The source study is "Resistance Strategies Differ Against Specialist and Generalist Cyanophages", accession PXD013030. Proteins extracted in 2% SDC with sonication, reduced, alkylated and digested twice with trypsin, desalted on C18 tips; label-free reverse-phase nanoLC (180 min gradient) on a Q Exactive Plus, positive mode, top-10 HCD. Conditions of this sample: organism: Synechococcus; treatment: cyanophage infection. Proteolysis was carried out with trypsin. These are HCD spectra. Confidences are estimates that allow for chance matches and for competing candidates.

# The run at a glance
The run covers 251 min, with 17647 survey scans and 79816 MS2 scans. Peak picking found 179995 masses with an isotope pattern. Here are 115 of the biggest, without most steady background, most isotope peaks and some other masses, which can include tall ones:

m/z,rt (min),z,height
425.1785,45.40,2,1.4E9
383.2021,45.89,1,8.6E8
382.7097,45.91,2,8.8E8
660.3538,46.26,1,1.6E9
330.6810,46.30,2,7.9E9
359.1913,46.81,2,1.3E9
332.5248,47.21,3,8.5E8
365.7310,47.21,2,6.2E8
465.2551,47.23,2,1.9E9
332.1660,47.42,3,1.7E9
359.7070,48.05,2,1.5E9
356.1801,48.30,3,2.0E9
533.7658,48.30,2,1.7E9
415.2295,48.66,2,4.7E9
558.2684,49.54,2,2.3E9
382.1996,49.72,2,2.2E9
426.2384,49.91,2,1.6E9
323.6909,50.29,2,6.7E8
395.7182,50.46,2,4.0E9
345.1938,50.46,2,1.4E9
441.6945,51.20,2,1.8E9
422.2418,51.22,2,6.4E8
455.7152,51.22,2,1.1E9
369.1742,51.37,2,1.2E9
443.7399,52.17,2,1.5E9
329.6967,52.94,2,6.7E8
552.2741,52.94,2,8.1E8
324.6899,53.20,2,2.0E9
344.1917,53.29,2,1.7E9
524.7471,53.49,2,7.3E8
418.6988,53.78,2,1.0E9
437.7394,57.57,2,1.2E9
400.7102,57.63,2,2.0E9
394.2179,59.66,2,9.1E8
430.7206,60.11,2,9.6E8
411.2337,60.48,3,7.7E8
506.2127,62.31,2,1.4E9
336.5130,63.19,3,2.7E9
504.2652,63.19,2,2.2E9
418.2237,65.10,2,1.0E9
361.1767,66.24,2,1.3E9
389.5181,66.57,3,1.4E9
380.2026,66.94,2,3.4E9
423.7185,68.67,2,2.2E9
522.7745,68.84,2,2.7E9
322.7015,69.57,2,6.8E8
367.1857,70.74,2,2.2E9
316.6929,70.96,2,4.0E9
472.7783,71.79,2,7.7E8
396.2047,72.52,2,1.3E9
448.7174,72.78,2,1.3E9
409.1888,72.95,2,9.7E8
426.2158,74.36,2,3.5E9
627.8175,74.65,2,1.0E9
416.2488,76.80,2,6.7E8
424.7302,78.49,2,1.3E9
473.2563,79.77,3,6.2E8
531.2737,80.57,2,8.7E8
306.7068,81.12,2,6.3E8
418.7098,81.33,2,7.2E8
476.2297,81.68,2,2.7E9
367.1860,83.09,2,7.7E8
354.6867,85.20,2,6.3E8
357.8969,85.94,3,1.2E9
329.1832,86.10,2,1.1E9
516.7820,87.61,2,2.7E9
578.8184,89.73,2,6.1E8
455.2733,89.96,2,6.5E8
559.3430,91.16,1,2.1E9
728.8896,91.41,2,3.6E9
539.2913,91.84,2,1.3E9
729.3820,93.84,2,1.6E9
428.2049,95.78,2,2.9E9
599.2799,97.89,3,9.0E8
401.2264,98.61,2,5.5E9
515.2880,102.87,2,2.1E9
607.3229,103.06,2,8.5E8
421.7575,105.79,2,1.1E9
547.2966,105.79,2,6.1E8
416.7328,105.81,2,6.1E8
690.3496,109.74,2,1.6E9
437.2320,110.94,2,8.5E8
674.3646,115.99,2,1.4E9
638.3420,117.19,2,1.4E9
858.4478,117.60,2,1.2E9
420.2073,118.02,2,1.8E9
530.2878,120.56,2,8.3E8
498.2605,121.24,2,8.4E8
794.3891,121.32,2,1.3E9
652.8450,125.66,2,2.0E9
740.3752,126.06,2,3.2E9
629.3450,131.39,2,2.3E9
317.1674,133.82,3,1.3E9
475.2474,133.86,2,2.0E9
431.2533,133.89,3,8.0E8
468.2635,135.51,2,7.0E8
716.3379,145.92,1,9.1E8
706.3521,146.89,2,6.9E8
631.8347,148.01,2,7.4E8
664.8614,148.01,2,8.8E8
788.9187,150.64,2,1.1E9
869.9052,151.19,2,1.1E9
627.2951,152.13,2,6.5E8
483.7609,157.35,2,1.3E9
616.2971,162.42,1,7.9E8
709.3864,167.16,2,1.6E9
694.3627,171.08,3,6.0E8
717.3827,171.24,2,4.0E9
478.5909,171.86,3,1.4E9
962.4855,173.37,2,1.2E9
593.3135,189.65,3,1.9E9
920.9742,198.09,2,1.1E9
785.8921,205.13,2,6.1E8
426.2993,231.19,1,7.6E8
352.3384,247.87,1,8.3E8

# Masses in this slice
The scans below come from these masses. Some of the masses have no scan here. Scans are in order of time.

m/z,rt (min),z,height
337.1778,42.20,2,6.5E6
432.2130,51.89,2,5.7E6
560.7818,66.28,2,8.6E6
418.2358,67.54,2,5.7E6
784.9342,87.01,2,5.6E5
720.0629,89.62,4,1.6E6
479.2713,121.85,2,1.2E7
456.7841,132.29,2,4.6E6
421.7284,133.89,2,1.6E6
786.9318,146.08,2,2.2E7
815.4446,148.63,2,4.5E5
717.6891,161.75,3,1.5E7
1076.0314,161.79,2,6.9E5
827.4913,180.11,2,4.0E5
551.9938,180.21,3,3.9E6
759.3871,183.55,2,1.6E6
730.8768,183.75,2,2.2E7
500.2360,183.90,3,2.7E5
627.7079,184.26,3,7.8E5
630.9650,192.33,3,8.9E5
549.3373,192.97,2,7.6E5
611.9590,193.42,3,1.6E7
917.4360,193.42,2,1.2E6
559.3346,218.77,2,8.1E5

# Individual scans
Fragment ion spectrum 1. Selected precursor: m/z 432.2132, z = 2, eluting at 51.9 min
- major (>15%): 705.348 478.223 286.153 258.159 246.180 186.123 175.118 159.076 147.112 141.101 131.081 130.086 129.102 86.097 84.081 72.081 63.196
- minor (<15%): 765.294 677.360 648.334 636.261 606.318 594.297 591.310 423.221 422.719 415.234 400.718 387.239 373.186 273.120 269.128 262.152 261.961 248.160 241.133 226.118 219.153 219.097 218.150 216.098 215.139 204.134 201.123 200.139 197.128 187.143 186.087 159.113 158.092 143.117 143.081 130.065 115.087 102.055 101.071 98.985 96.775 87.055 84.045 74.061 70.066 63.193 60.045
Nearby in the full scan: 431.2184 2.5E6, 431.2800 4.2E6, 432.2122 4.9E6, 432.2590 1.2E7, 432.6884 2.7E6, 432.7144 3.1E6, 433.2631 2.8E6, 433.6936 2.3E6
Candidate: SAGGLSESR
How sure: very high
Labelled peaks:
60.05 a_1
84.05 imm. E-H2O
86.10 imm. L/I
102.06 imm. E
131.08 a_2
158.09 y_1-NH3
159.08 b_2
175.12 y_1
186.09 int(AGG)
216.10 b_3
262.15 y_2
273.12 b_4
373.19 y_3-H2O
478.22 y_4
591.31 y_5
648.33 y_6
705.35 y_7

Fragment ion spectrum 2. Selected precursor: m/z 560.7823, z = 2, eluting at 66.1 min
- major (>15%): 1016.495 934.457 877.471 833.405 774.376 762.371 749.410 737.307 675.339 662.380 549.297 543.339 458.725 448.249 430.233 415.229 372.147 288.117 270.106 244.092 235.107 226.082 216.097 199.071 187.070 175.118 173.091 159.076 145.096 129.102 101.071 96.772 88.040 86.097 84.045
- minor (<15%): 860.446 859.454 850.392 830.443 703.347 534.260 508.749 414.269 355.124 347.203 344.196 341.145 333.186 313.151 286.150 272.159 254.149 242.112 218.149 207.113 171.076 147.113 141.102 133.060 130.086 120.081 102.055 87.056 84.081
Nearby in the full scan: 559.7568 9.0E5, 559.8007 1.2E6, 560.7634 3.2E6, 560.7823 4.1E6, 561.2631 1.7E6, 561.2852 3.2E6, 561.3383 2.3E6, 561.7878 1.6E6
Candidate: NEQSLTTATR
How sure: very high
Labelled peaks:
84.05 imm. E-H2O
86.10 imm. L/I
87.06 a_1
101.07 imm. Q
102.06 imm. E
145.10 int(TA-CO)
173.09 int(TA)
175.12 y_1
216.10 a_2
226.08 b_2-H2O
244.09 b_2
347.20 y_3
355.12 b_3-NH3
372.15 b_3
448.25 y_4
549.30 y_5
662.38 y_6
749.41 y_7
859.45 y_8-H2O
860.45 y_8-NH3
877.47 y_8

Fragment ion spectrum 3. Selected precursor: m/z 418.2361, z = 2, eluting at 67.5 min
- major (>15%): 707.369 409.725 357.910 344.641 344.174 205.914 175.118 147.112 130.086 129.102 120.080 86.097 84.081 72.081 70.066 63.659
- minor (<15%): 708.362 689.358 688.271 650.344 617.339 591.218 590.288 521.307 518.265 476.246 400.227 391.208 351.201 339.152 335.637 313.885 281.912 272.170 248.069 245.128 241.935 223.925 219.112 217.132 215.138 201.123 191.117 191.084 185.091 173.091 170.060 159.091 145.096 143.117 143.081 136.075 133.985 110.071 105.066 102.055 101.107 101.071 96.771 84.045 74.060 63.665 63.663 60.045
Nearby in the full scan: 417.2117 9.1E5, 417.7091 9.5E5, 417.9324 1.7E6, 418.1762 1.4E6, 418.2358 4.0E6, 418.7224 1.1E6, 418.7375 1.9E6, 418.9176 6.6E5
Candidate: KGEGIGFK
How sure: very high
Labelled peaks:
84.05 imm. E-H2O
84.08 imm. K-NH3
86.10 imm. L/I
101.11 a_1
102.06 imm. E
120.08 imm. F
129.10 y_1-H2O
130.09 y_1-NH3
147.11 y_1
351.20 y_3
409.73 p-NH3++
521.31 y_5
650.34 y_6
689.36 b_7
707.37 y_7

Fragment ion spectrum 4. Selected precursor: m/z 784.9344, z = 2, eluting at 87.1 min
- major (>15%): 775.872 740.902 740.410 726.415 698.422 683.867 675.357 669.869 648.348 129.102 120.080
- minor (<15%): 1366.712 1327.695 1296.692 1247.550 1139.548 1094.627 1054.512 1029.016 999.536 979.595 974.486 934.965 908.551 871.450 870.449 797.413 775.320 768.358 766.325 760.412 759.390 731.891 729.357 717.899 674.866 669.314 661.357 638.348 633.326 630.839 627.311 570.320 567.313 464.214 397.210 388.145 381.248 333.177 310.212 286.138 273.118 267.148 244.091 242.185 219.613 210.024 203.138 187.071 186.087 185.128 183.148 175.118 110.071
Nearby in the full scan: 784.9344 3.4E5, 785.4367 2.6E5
Candidate: IKEQAKPIADSNAIA
How sure: very high
Labelled peaks:
185.13 y_2-H2O
186.09 int(NA)
187.07 int(AD)
203.14 y_2
242.19 b_2
273.12 int(SNA)
388.15 int(ADSN)
570.32 b_5
648.35 b_12++
674.87 b_13-H2O++
675.36 b_13-NH3++
683.87 b_13++
698.42 b_6
731.89 b_14-NH3++
740.41 b_14++
871.45 y_9
908.55 b_8
979.60 b_9
999.54 y_10
1094.63 b_10
1327.70 y_13
1366.71 b_13

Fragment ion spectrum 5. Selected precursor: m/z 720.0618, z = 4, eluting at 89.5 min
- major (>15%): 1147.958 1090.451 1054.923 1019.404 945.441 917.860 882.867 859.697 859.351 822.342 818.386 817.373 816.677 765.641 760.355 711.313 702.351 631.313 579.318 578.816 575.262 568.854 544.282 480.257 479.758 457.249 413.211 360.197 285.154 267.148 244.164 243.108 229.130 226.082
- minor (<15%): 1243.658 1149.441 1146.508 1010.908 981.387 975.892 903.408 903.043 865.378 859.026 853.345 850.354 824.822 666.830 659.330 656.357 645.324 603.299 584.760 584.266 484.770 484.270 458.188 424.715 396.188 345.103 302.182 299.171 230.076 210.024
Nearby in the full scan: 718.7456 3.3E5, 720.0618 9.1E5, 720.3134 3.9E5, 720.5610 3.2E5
Candidate: GLNQGIDAASADGHDHGDGSGQGESSPGGAR
How sure: very high
Labelled peaks:
229.13 y_5++
230.08 int(GDG)
243.11 int(NQ)
267.15 b_3-H2O
285.15 b_3
299.17 int(QGI)
360.20 y_4
396.19 b_4-NH3
413.21 b_4
457.25 y_5
544.28 y_6
631.31 y_7
760.36 y_8
765.64 y_25+++
817.37 y_9
822.34 y_27+++
859.03 b_28+++
882.87 y_19++
903.04 y_29+++
945.44 y_10
975.89 y_21++
1010.91 y_22-NH3++
1019.40 y_22++
1054.92 y_23++
1090.45 y_24++
1146.51 y_13
1147.96 y_25++

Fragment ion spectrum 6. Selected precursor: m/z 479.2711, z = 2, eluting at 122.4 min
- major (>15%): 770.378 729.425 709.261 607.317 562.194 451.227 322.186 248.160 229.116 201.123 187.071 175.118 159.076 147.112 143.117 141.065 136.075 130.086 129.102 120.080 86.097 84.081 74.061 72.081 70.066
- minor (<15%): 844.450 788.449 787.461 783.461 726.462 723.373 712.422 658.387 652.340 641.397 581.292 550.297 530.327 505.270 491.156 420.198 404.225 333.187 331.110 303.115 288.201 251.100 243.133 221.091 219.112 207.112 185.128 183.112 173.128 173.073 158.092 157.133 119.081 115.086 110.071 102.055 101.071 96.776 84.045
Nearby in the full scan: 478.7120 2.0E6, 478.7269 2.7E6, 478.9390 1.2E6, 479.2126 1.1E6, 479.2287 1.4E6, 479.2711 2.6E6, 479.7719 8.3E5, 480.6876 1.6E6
Candidate: LDAQLEIR
How sure: very high
Labelled peaks:
84.05 imm. E-H2O
86.10 imm. L/I
101.07 imm. Q
102.06 imm. E
158.09 y_1-NH3
175.12 y_1
201.12 a_2
229.12 b_2
288.20 y_2
530.33 y_4
658.39 y_5
729.43 y_6
844.45 y_7

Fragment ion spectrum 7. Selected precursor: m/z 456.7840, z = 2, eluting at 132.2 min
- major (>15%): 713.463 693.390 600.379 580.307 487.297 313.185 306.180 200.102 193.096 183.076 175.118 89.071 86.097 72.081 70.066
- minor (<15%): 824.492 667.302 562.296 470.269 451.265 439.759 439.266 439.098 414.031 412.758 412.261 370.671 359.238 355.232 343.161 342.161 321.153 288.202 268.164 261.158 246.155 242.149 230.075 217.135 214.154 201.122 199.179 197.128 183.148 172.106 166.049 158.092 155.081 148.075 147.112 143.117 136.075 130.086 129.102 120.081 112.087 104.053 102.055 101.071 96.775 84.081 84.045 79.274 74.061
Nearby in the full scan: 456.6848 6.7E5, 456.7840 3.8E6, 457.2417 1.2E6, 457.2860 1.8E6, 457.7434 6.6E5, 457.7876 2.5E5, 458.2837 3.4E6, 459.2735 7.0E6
Candidate: no reliable match

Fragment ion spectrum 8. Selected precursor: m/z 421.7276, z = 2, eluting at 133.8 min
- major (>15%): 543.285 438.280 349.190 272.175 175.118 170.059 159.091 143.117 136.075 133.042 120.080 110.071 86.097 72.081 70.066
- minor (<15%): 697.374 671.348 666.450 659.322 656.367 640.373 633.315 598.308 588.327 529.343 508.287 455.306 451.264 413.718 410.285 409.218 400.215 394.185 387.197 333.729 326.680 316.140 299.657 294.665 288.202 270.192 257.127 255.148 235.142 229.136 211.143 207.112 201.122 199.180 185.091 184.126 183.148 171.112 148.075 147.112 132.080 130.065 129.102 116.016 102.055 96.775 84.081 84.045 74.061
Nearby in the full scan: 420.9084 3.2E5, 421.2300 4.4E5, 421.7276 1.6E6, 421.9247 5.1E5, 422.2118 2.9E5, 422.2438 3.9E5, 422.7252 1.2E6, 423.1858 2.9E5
Candidate: WLGVPDR
How sure: very high
Labelled peaks:
70.07 imm. P
72.08 imm. V
86.10 imm. L/I
159.09 imm. W
175.12 y_1
272.18 a_2
387.20 y_3
543.29 y_5
656.37 y_6

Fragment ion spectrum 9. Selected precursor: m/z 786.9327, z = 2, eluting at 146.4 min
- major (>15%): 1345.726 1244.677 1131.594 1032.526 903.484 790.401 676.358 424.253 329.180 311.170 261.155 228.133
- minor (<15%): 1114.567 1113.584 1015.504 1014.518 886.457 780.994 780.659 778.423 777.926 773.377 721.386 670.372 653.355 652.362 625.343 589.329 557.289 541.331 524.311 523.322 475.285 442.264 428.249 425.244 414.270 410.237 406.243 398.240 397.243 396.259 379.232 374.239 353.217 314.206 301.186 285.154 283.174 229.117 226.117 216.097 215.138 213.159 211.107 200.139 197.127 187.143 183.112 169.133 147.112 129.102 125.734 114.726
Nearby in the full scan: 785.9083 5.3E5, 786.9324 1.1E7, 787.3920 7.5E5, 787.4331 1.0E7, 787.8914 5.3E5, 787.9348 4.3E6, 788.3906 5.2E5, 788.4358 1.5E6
Candidate: LNTIVELNSNTINK
How sure: very high
Labelled peaks:
129.10 y_1-H2O
147.11 y_1
187.14 int(TI-CO)
197.13 int(TI-H2O)
200.14 a_2
211.11 b_2-NH3
213.16 int(IV)
215.14 int(TI)
216.10 int(NT)
228.13 b_2
229.12 int(VE)
261.16 y_2
301.19 a_3
311.17 b_3-H2O
314.21 int(TIV)
329.18 b_3
374.24 y_3
414.27 a_4
424.25 b_4-H2O
428.25 int(NTIV)
442.26 b_4
475.29 y_4
523.32 b_5-H2O
541.33 b_5
589.33 y_5
652.36 b_6-H2O
670.37 b_6
676.36 y_6
721.39 y_13-H2O++
773.38 y_7-NH3
777.93 p-H2O++
778.42 p-NH3++
790.40 y_7
886.46 y_8-NH3
903.48 y_8
1014.52 y_9-H2O
1015.50 y_9-NH3
1032.53 y_9
1113.58 y_10-H2O
1114.57 y_10-NH3
1131.59 y_10
1244.68 y_11
1345.73 y_12

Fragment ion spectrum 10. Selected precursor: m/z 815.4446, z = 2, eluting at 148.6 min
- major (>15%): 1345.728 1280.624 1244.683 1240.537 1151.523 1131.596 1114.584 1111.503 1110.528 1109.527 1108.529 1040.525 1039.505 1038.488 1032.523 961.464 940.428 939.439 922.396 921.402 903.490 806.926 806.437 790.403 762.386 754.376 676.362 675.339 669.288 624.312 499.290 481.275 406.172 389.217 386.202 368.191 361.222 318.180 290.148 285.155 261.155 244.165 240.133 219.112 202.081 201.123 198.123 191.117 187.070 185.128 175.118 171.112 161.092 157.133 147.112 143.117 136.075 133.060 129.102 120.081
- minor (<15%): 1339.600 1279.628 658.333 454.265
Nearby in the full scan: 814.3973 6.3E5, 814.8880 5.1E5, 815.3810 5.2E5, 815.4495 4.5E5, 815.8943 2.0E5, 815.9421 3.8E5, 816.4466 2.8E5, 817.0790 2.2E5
Relative to scan 9, the neutral mass is about 57.02 Da heavier. Shared peaks include that scan's y_2, y_6, y_7, y_8, y_9, y_10, y_11 and y_12. Moved by the same mass: that scan's b_2 to 285.16, b_3 to 386.20, b_4 to 499.29.
Candidate: [Carbamidomethyl]-LNTIVELNSNTINK
How sure: high
Labelled peaks:
129.10 y_1-H2O
143.12 a_1
147.11 y_1
171.11 b_1
261.16 y_2
285.16 b_2
368.19 b_3-H2O
386.20 b_3
481.28 b_4-H2O
499.29 b_4
676.36 y_6
790.40 y_7
806.44 p-H2O++
806.93 p-NH3++
903.49 y_8
1032.52 y_9
1131.60 y_10
1244.68 y_11
1345.73 y_12

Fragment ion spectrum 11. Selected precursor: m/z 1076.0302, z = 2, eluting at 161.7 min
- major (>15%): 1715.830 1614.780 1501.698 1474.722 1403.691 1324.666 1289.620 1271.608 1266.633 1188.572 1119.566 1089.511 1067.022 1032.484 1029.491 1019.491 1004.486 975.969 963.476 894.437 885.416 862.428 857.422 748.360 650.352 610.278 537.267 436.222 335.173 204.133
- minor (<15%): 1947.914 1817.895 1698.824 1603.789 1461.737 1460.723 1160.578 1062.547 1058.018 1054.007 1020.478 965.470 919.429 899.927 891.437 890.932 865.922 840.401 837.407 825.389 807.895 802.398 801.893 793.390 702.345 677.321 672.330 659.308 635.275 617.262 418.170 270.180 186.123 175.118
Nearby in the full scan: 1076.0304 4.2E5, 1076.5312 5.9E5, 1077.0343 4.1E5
Candidate: ISYGGAQAHFGVTPDLTTMGK
How sure: very high
Labelled peaks:
186.12 y_2-H2O
204.13 y_2
335.17 y_3
436.22 y_4
537.27 y_5
650.35 y_6
659.31 b_7-H2O
677.32 b_7
702.35 y_13++
748.36 b_8
793.39 y_15-NH3++
801.89 y_15++
802.40 y_15++ 13C
807.90 b_16++
837.41 y_16++
857.42 a_9
862.43 y_8
865.92 y_17++
885.42 b_9
894.44 y_18++
963.48 y_9
975.97 y_19++
1004.49 a_10
1019.49 y_20++
1032.48 b_10
1062.55 y_10
1067.02 p-H2O++
1089.51 b_11
1119.57 y_11
1160.58 a_12
1188.57 b_12
1266.63 y_12
1271.61 b_13-H2O
1289.62 b_13
1403.69 y_13
1474.72 y_14
1501.70 b_15
1614.78 b_16
1715.83 b_17
1947.91 b_19

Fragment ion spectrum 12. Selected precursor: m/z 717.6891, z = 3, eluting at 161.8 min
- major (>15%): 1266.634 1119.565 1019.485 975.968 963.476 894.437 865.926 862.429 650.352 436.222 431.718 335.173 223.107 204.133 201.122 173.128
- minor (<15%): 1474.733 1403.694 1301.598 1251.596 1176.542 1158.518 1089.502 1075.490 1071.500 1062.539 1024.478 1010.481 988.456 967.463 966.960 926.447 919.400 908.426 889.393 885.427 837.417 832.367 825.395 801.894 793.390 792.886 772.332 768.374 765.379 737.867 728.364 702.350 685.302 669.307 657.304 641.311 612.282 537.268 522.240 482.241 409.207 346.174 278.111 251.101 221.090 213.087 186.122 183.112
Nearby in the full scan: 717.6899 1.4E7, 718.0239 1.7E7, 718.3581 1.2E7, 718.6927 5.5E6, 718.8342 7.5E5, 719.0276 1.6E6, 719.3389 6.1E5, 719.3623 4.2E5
Same neutral mass as scan 11, at another charge and at about the same time. Recurring here: scan 11's y_13++, y_14, y_15++, y_16++, y_17++, y_18++, y_19++ and y_20++.
Candidate: ISYGGAQAHFGVTPDLTTMGK
How sure: very high
Labelled peaks:
173.13 a_2
183.11 b_2-H2O
186.12 y_2-H2O
201.12 b_2
204.13 y_2
213.09 int(PD)
221.09 int(YG)
223.11 int(SY-CO)
251.10 int(SY)
278.11 int(YGG)
335.17 y_3
346.17 b_3-H2O
431.72 y_8++
436.22 y_4
482.24 y_9++
537.27 y_5
650.35 y_6
702.35 y_13++
737.87 y_14++
765.38 y_7
792.89 y_15-H2O++
793.39 y_15-NH3++
801.89 y_15++
837.42 y_16++
862.43 y_8
865.93 y_17++
894.44 y_18++
963.48 y_9
966.96 y_19-H2O++
967.46 y_19-NH3++
975.97 y_19++
1010.48 y_20-H2O++
1019.49 y_20++
1062.54 y_10
1071.50 b_11-H2O
1089.50 b_11
1119.57 y_11
1266.63 y_12
1403.69 y_13
1474.73 y_14

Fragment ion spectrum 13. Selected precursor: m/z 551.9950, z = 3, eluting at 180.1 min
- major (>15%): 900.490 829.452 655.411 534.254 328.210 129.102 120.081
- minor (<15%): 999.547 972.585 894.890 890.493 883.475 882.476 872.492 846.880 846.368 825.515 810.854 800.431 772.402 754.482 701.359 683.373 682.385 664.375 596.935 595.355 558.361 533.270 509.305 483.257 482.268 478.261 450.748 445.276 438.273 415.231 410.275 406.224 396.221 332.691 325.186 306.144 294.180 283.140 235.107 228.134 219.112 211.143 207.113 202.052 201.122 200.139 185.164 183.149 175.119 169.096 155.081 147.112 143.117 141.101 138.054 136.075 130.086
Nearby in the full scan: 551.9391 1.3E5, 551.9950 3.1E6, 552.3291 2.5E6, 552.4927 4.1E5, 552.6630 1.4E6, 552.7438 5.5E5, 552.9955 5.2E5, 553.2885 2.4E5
Candidate: KAPGAGLSFAVPINLAK
How sure: very high
Labelled peaks:
120.08 imm. F
129.10 y_1-H2O
130.09 y_1-NH3
147.11 y_1
155.08 int(PG)
169.10 b_4-NH3++
183.15 int(PI-CO)
200.14 b_2
201.12 y_2-NH3
207.11 int(SF-CO)
211.14 int(PI)
219.11 int(FA)
228.13 int(IN)
235.11 int(SF)
283.14 int(PGAG)
306.14 int(SFA)
325.19 int(PIN)
328.21 y_6++
332.69 b_8-H2O++
396.22 int(PGAGL)
406.22 b_9-H2O++
415.23 b_9++
438.27 int(PINL)
445.28 y_4
450.75 b_10++
482.27 b_6
483.26 int(PGAGLS)
509.31 int(PINLA)
558.36 y_5
595.36 b_7
655.41 y_6
664.38 b_8-H2O
682.39 b_8
754.48 y_7
825.52 y_8
829.45 b_9
872.49 a_10
882.48 b_10-H2O
883.48 b_10-NH3
900.49 b_10
972.59 y_9
999.55 b_11

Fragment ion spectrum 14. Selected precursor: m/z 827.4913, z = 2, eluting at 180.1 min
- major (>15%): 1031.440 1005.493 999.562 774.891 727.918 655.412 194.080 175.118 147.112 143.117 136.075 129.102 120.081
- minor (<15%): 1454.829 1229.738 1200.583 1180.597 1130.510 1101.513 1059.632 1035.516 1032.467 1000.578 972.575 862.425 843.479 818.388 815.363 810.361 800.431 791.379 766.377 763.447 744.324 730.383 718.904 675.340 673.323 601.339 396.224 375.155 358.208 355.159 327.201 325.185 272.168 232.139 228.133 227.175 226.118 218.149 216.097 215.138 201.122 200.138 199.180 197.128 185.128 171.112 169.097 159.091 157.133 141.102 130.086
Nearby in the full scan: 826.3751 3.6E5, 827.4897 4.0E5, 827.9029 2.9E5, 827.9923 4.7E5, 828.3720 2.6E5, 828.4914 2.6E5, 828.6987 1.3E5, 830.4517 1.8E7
The same neutral mass as scan 13, at another charge and at about the same time. Recurring here: that scan's b_2, b_11, y_1, y_6 and y_9.
Candidate: KAPGAGLSFAVPINLAK
How sure: very high
Labelled peaks:
120.08 imm. F
129.10 y_1-H2O
130.09 y_1-NH3
147.11 y_1
200.14 b_2
201.12 y_2-NH3
218.15 y_2
226.12 int(APG)
325.19 int(PIN)
396.22 int(PGAGL)
655.41 y_6
718.90 b_15++
727.92 y_15++
763.45 y_16++
972.58 y_9
999.56 b_11
1059.63 y_10
1229.74 y_12
1454.83 y_15

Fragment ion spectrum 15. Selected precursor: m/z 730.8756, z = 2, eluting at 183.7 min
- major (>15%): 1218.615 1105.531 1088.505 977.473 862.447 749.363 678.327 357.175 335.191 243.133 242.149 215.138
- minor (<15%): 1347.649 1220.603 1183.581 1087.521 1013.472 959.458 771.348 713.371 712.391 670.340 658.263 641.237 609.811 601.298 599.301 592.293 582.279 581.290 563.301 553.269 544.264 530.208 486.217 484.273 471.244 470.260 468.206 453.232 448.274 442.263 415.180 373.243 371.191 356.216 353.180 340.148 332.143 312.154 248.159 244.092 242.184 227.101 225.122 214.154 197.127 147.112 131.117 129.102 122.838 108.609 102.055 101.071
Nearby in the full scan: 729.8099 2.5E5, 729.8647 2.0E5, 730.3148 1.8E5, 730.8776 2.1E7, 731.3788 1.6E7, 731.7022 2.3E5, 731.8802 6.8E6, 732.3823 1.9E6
Candidate: LEIQDIADDISTK
How sure: very high
Labelled peaks:
101.07 imm. Q
102.06 imm. E
129.10 y_1-H2O
147.11 y_1
214.15 int(IQ-CO)
215.14 a_2
225.12 b_2-H2O
242.15 int(IQ)
243.13 b_2
244.09 int(QD)
248.16 y_2
335.19 y_3
353.18 int(EIQ-H2O)
356.22 b_3
357.18 int(IQD)
371.19 int(EIQ)
415.18 int(DIAD)
448.27 y_4
470.26 int(IQDI)
484.27 b_4
486.22 int(EIQD)
544.26 y_10-H2O++
553.27 y_10++
563.30 y_5
581.29 b_5-H2O
582.28 b_5-NH3
599.30 b_5
601.30 y_11-NH3++
609.81 y_11++
678.33 y_6
749.36 y_7
862.45 y_8
959.46 y_9-H2O
977.47 y_9
1013.47 b_9
1087.52 y_10-H2O
1088.51 y_10-NH3
1105.53 y_10
1218.62 y_11
1347.65 y_12

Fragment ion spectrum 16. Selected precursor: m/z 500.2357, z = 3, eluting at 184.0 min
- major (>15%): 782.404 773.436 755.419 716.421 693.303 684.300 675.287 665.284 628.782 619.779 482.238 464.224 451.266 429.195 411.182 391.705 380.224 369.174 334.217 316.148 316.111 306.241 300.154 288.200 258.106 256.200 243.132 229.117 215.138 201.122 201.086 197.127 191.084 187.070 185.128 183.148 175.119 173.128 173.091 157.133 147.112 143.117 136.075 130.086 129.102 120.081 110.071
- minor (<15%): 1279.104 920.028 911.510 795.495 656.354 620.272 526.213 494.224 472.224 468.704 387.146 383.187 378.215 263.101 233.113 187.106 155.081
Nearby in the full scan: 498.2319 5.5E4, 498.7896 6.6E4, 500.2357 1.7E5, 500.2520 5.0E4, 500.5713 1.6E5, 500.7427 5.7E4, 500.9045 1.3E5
Candidate: unknown

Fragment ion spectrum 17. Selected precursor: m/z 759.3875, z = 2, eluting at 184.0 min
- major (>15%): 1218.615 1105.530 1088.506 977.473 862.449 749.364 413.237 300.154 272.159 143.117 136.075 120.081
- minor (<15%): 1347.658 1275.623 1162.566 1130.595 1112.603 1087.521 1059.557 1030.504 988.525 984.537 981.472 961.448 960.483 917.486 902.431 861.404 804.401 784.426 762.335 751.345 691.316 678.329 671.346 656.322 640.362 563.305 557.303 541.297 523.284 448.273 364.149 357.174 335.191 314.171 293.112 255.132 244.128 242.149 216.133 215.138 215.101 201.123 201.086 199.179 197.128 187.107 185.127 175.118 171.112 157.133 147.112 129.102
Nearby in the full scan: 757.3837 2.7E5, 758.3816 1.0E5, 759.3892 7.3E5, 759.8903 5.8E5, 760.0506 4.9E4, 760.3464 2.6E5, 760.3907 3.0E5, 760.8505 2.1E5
Relative to scan 15, this peptide measures about 57.02 Da heavier. Recurring here: that scan's y_5, y_6, y_7, y_8, y_9, y_10, y_11 and y_12. Shifted by that mass: that scan's b_2 to 300.15, b_3 to 413.24, b_4 to 541.30, b_5 to 656.32.
Candidate: [Carbamidomethyl]-LEIQDIADDISTK
How sure: high
Labelled peaks:
129.10 y_1-H2O
143.12 a_1
147.11 y_1
157.13 int(IA-CO)
171.11 b_1
185.13 int(IA)
201.12 int(IS)
242.15 int(IQ)
272.16 a_2
300.15 b_2
335.19 y_3
357.17 int(IQD)
413.24 b_3
448.27 y_4
523.28 b_4-H2O
541.30 b_4
563.31 y_5
656.32 b_5
678.33 y_6
749.36 y_7
862.45 y_8
977.47 y_9
1087.52 y_10-H2O
1088.51 y_10-NH3
1105.53 y_10
1218.62 y_11
1347.66 y_12

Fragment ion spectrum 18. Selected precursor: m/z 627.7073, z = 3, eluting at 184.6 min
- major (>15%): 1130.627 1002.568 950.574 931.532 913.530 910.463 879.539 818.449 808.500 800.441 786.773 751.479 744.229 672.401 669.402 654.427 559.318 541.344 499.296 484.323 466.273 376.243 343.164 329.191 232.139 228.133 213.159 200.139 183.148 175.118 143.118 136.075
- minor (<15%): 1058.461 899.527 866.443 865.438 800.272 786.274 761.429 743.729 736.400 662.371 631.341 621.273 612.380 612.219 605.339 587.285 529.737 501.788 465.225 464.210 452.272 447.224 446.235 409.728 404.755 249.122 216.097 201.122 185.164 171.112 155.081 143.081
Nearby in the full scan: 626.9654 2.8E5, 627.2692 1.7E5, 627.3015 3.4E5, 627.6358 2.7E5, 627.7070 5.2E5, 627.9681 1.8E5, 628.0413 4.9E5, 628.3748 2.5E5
Candidate: ASHPVIGVGLAAGPLGPVIR
How sure: very high
Labelled peaks:
143.08 int(AA)
143.12 int(IG-CO)
155.08 int(GP)
171.11 int(IG)
175.12 y_1
185.16 int(VI-CO)
213.16 int(VI)
376.24 y_7++
404.76 y_8++
409.73 b_9++
466.27 b_10++
484.32 y_4
501.79 b_11++
541.34 y_5
605.34 b_6
654.43 y_6
751.48 y_7
761.43 b_8
800.44 b_9-H2O
808.50 y_8
818.45 b_9
879.54 y_9
913.53 b_10-H2O
931.53 b_10
950.57 y_10
1002.57 b_11
1130.63 b_13

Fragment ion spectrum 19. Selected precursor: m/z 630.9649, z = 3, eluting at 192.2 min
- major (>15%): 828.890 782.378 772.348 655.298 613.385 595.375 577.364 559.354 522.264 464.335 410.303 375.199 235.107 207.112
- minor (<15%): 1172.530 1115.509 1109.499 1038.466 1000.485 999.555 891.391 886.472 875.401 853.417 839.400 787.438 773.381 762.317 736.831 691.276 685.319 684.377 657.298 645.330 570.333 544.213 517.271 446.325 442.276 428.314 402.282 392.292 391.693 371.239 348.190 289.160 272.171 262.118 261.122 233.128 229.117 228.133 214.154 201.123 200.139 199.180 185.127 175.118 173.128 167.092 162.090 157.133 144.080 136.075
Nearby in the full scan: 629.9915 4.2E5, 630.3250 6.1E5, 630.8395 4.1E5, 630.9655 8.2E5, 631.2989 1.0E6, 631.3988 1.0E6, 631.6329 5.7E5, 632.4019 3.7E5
Candidate: SFIAYH[Carbamidomethyl]DFAPYFAER
How sure: moderate
Alternatives: SFIAYHD[Carbamidomethyl]FAPYFAER - very low
Same sequence; the site is what is uncertain.
Labelled peaks for the first candidate:
136.08 imm. Y
175.12 y_1
207.11 a_2
235.11 b_2
348.19 b_3
375.20 y_3
391.69 y_6++
522.26 y_4
544.21 int(AYH[Carbamidomethyl]D)
655.30 y_10++
736.83 y_11++
772.35 y_12++
782.38 y_6
828.89 y_13++
853.42 y_7
891.39 b_7
1000.49 y_8
1038.47 b_8
1109.50 b_9
1115.51 y_9

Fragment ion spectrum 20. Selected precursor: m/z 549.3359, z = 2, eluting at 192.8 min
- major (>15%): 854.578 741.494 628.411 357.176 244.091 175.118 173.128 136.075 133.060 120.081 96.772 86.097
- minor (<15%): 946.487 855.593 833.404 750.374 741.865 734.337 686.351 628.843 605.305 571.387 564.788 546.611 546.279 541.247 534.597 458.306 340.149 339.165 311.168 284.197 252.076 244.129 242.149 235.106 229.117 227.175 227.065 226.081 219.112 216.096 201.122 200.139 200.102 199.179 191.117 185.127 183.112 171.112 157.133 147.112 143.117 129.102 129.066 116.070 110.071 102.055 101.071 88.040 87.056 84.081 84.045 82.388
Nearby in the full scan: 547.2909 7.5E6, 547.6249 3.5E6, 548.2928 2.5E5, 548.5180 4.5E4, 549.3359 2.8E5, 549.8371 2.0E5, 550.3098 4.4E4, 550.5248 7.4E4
Candidate: DQIIGIGLLR
How sure: very high
Labelled peaks:
84.05 imm. Q-NH3
86.10 imm. L/I
88.04 a_1
101.07 imm. Q
143.12 int(IG-CO)
171.11 int(IG)
175.12 y_1
199.18 int(II-CO)
216.10 a_2
226.08 b_2-H2O
227.07 b_2-NH3
227.18 int(II)
242.15 int(QI)
244.09 b_2
284.20 int(IIG)
339.17 b_3-H2O
340.15 b_3-NH3
357.18 b_3
458.31 y_4
571.39 y_5
628.41 y_6
741.49 y_7
854.58 y_8

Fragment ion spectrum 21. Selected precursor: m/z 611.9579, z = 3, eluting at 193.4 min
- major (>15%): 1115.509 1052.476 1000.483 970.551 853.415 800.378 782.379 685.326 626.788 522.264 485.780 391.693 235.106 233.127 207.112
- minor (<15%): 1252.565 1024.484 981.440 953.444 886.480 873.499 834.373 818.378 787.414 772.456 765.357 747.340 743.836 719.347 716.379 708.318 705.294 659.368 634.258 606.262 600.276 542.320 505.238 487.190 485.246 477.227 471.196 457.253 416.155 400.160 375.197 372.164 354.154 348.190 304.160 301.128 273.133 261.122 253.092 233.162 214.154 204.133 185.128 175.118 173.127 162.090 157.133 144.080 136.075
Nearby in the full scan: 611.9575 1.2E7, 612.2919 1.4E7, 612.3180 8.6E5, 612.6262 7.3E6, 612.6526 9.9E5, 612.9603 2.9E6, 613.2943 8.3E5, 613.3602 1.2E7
Candidate: SFIAYHDFAPYFAER
How sure: very high
Labelled peaks:
136.08 imm. Y
157.13 int(IA-CO)
175.12 y_1
185.13 int(IA)
207.11 a_2
233.13 int(PY-CO)
235.11 b_2
253.09 int(HD)
261.12 int(PY)
273.13 int(YH-CO)
301.13 int(YH)
304.16 y_2
348.19 b_3
372.16 int(AYH)
375.20 y_3
391.69 y_6++
400.16 int(HDF)
416.16 int(YHD)
471.20 int(HDFA)
485.25 int(IAYH)
487.19 int(AYHD)
505.24 y_4-NH3
522.26 y_4
626.79 y_10++
685.33 y_5
708.32 y_11++
719.35 b_6
743.84 y_12++
765.36 y_6-NH3
782.38 y_6
800.38 y_13++
834.37 b_7
853.42 y_7
953.44 a_8
981.44 b_8
1000.48 y_8
1024.48 a_9
1052.48 b_9
1115.51 y_9
1252.57 y_10

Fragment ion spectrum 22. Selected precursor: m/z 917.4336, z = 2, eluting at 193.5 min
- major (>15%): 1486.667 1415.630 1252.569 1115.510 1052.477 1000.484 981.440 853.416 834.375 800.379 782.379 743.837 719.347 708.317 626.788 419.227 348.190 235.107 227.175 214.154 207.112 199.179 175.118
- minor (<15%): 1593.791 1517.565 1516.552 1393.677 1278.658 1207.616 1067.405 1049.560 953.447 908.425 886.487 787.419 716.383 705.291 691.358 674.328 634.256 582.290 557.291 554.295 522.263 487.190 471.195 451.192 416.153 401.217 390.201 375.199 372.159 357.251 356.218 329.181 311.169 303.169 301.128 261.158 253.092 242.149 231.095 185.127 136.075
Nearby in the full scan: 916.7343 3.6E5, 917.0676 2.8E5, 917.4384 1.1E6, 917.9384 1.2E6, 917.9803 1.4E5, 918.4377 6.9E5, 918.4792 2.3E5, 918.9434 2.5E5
The same neutral mass as scan 21, in a different charge state and at about the same time. The peaks in common include that scan's y_7, y_8, y_9, y_10, y_10++, y_11++, y_12++ and y_13++.
Candidate: SFIAYHDFAPYFAER
How sure: very high
Labelled peaks:
136.08 imm. Y
175.12 y_1
185.13 int(IA)
207.11 a_2
235.11 b_2
253.09 int(HD)
261.16 int(FI)
301.13 int(YH)
348.19 b_3
375.20 y_3
401.22 b_4-H2O
416.15 int(YHD)
419.23 b_4
471.20 int(HDFA)
487.19 int(AYHD)
522.26 y_4
554.30 a_5
582.29 b_5
626.79 y_10++
708.32 y_11++
719.35 b_6
743.84 y_12++
782.38 y_6
800.38 y_13++
834.38 b_7
853.42 y_7
908.43 p-H2O++
953.45 a_8
981.44 b_8
1000.48 y_8
1052.48 b_9
1115.51 y_9
1252.57 y_10
1415.63 y_11
1486.67 y_12

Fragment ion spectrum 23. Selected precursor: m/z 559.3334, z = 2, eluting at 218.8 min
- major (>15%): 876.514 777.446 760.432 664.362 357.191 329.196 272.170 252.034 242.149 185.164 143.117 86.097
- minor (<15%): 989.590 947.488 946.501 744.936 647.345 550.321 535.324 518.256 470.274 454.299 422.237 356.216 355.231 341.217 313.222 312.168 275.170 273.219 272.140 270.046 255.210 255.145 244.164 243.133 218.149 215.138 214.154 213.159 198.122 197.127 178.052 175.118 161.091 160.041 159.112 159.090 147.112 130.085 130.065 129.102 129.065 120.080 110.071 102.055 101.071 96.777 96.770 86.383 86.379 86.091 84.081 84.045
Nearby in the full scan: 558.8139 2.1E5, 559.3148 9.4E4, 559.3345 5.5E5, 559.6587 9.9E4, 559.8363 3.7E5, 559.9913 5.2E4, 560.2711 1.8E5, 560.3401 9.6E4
Candidate: GALVLELFGAK
How sure: very high
Labelled peaks:
84.05 imm. E-H2O
84.08 imm. K-NH3
86.10 imm. L/I
101.07 a_2
102.06 imm. E
120.08 imm. F
129.07 b_2
129.10 y_1-H2O
130.09 y_1-NH3
147.11 y_1
185.16 int(LV-CO)
213.16 int(LV)
214.15 a_3
215.14 int(LE-CO)
218.15 y_2
242.15 b_3
243.13 int(LE)
275.17 y_3
313.22 a_4
341.22 b_4
356.22 int(LEL)
422.24 y_4
454.30 b_5
535.32 y_5
550.32 p-H2O++
664.36 y_6
777.45 y_7
876.51 y_8
989.59 y_9

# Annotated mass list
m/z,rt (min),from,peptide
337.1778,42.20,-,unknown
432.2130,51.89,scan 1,SAGGLSESR
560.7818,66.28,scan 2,NEQSLTTATR
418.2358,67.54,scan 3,KGEGIGFK
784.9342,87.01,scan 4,IKEQAKPIADSNAIA
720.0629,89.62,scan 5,GLNQGIDAASADGHDHGDGSGQGESSPGGAR
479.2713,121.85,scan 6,LDAQLEIR
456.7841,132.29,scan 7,unknown
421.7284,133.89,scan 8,WLGVPDR
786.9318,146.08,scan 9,LNTIVELNSNTINK
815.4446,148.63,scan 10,[Carbamidomethyl]-LNTIVELNSNTINK
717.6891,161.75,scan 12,ISYGGAQAHFGVTPDLTTMGK
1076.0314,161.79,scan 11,ISYGGAQAHFGVTPDLTTMGK
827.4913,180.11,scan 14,KAPGAGLSFAVPINLAK
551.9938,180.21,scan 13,KAPGAGLSFAVPINLAK
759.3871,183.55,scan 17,[Carbamidomethyl]-LEIQDIADDISTK
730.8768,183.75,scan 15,LEIQDIADDISTK
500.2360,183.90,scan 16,unknown
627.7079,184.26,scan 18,ASHPVIGVGLAAGPLGPVIR
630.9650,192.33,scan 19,SFIAYH[Carbamidomethyl]DFAPYFAER (uncertain)
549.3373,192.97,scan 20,DQIIGIGLLR
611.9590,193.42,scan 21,SFIAYHDFAPYFAER
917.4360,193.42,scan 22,SFIAYHDFAPYFAER
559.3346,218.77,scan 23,GALVLELFGAK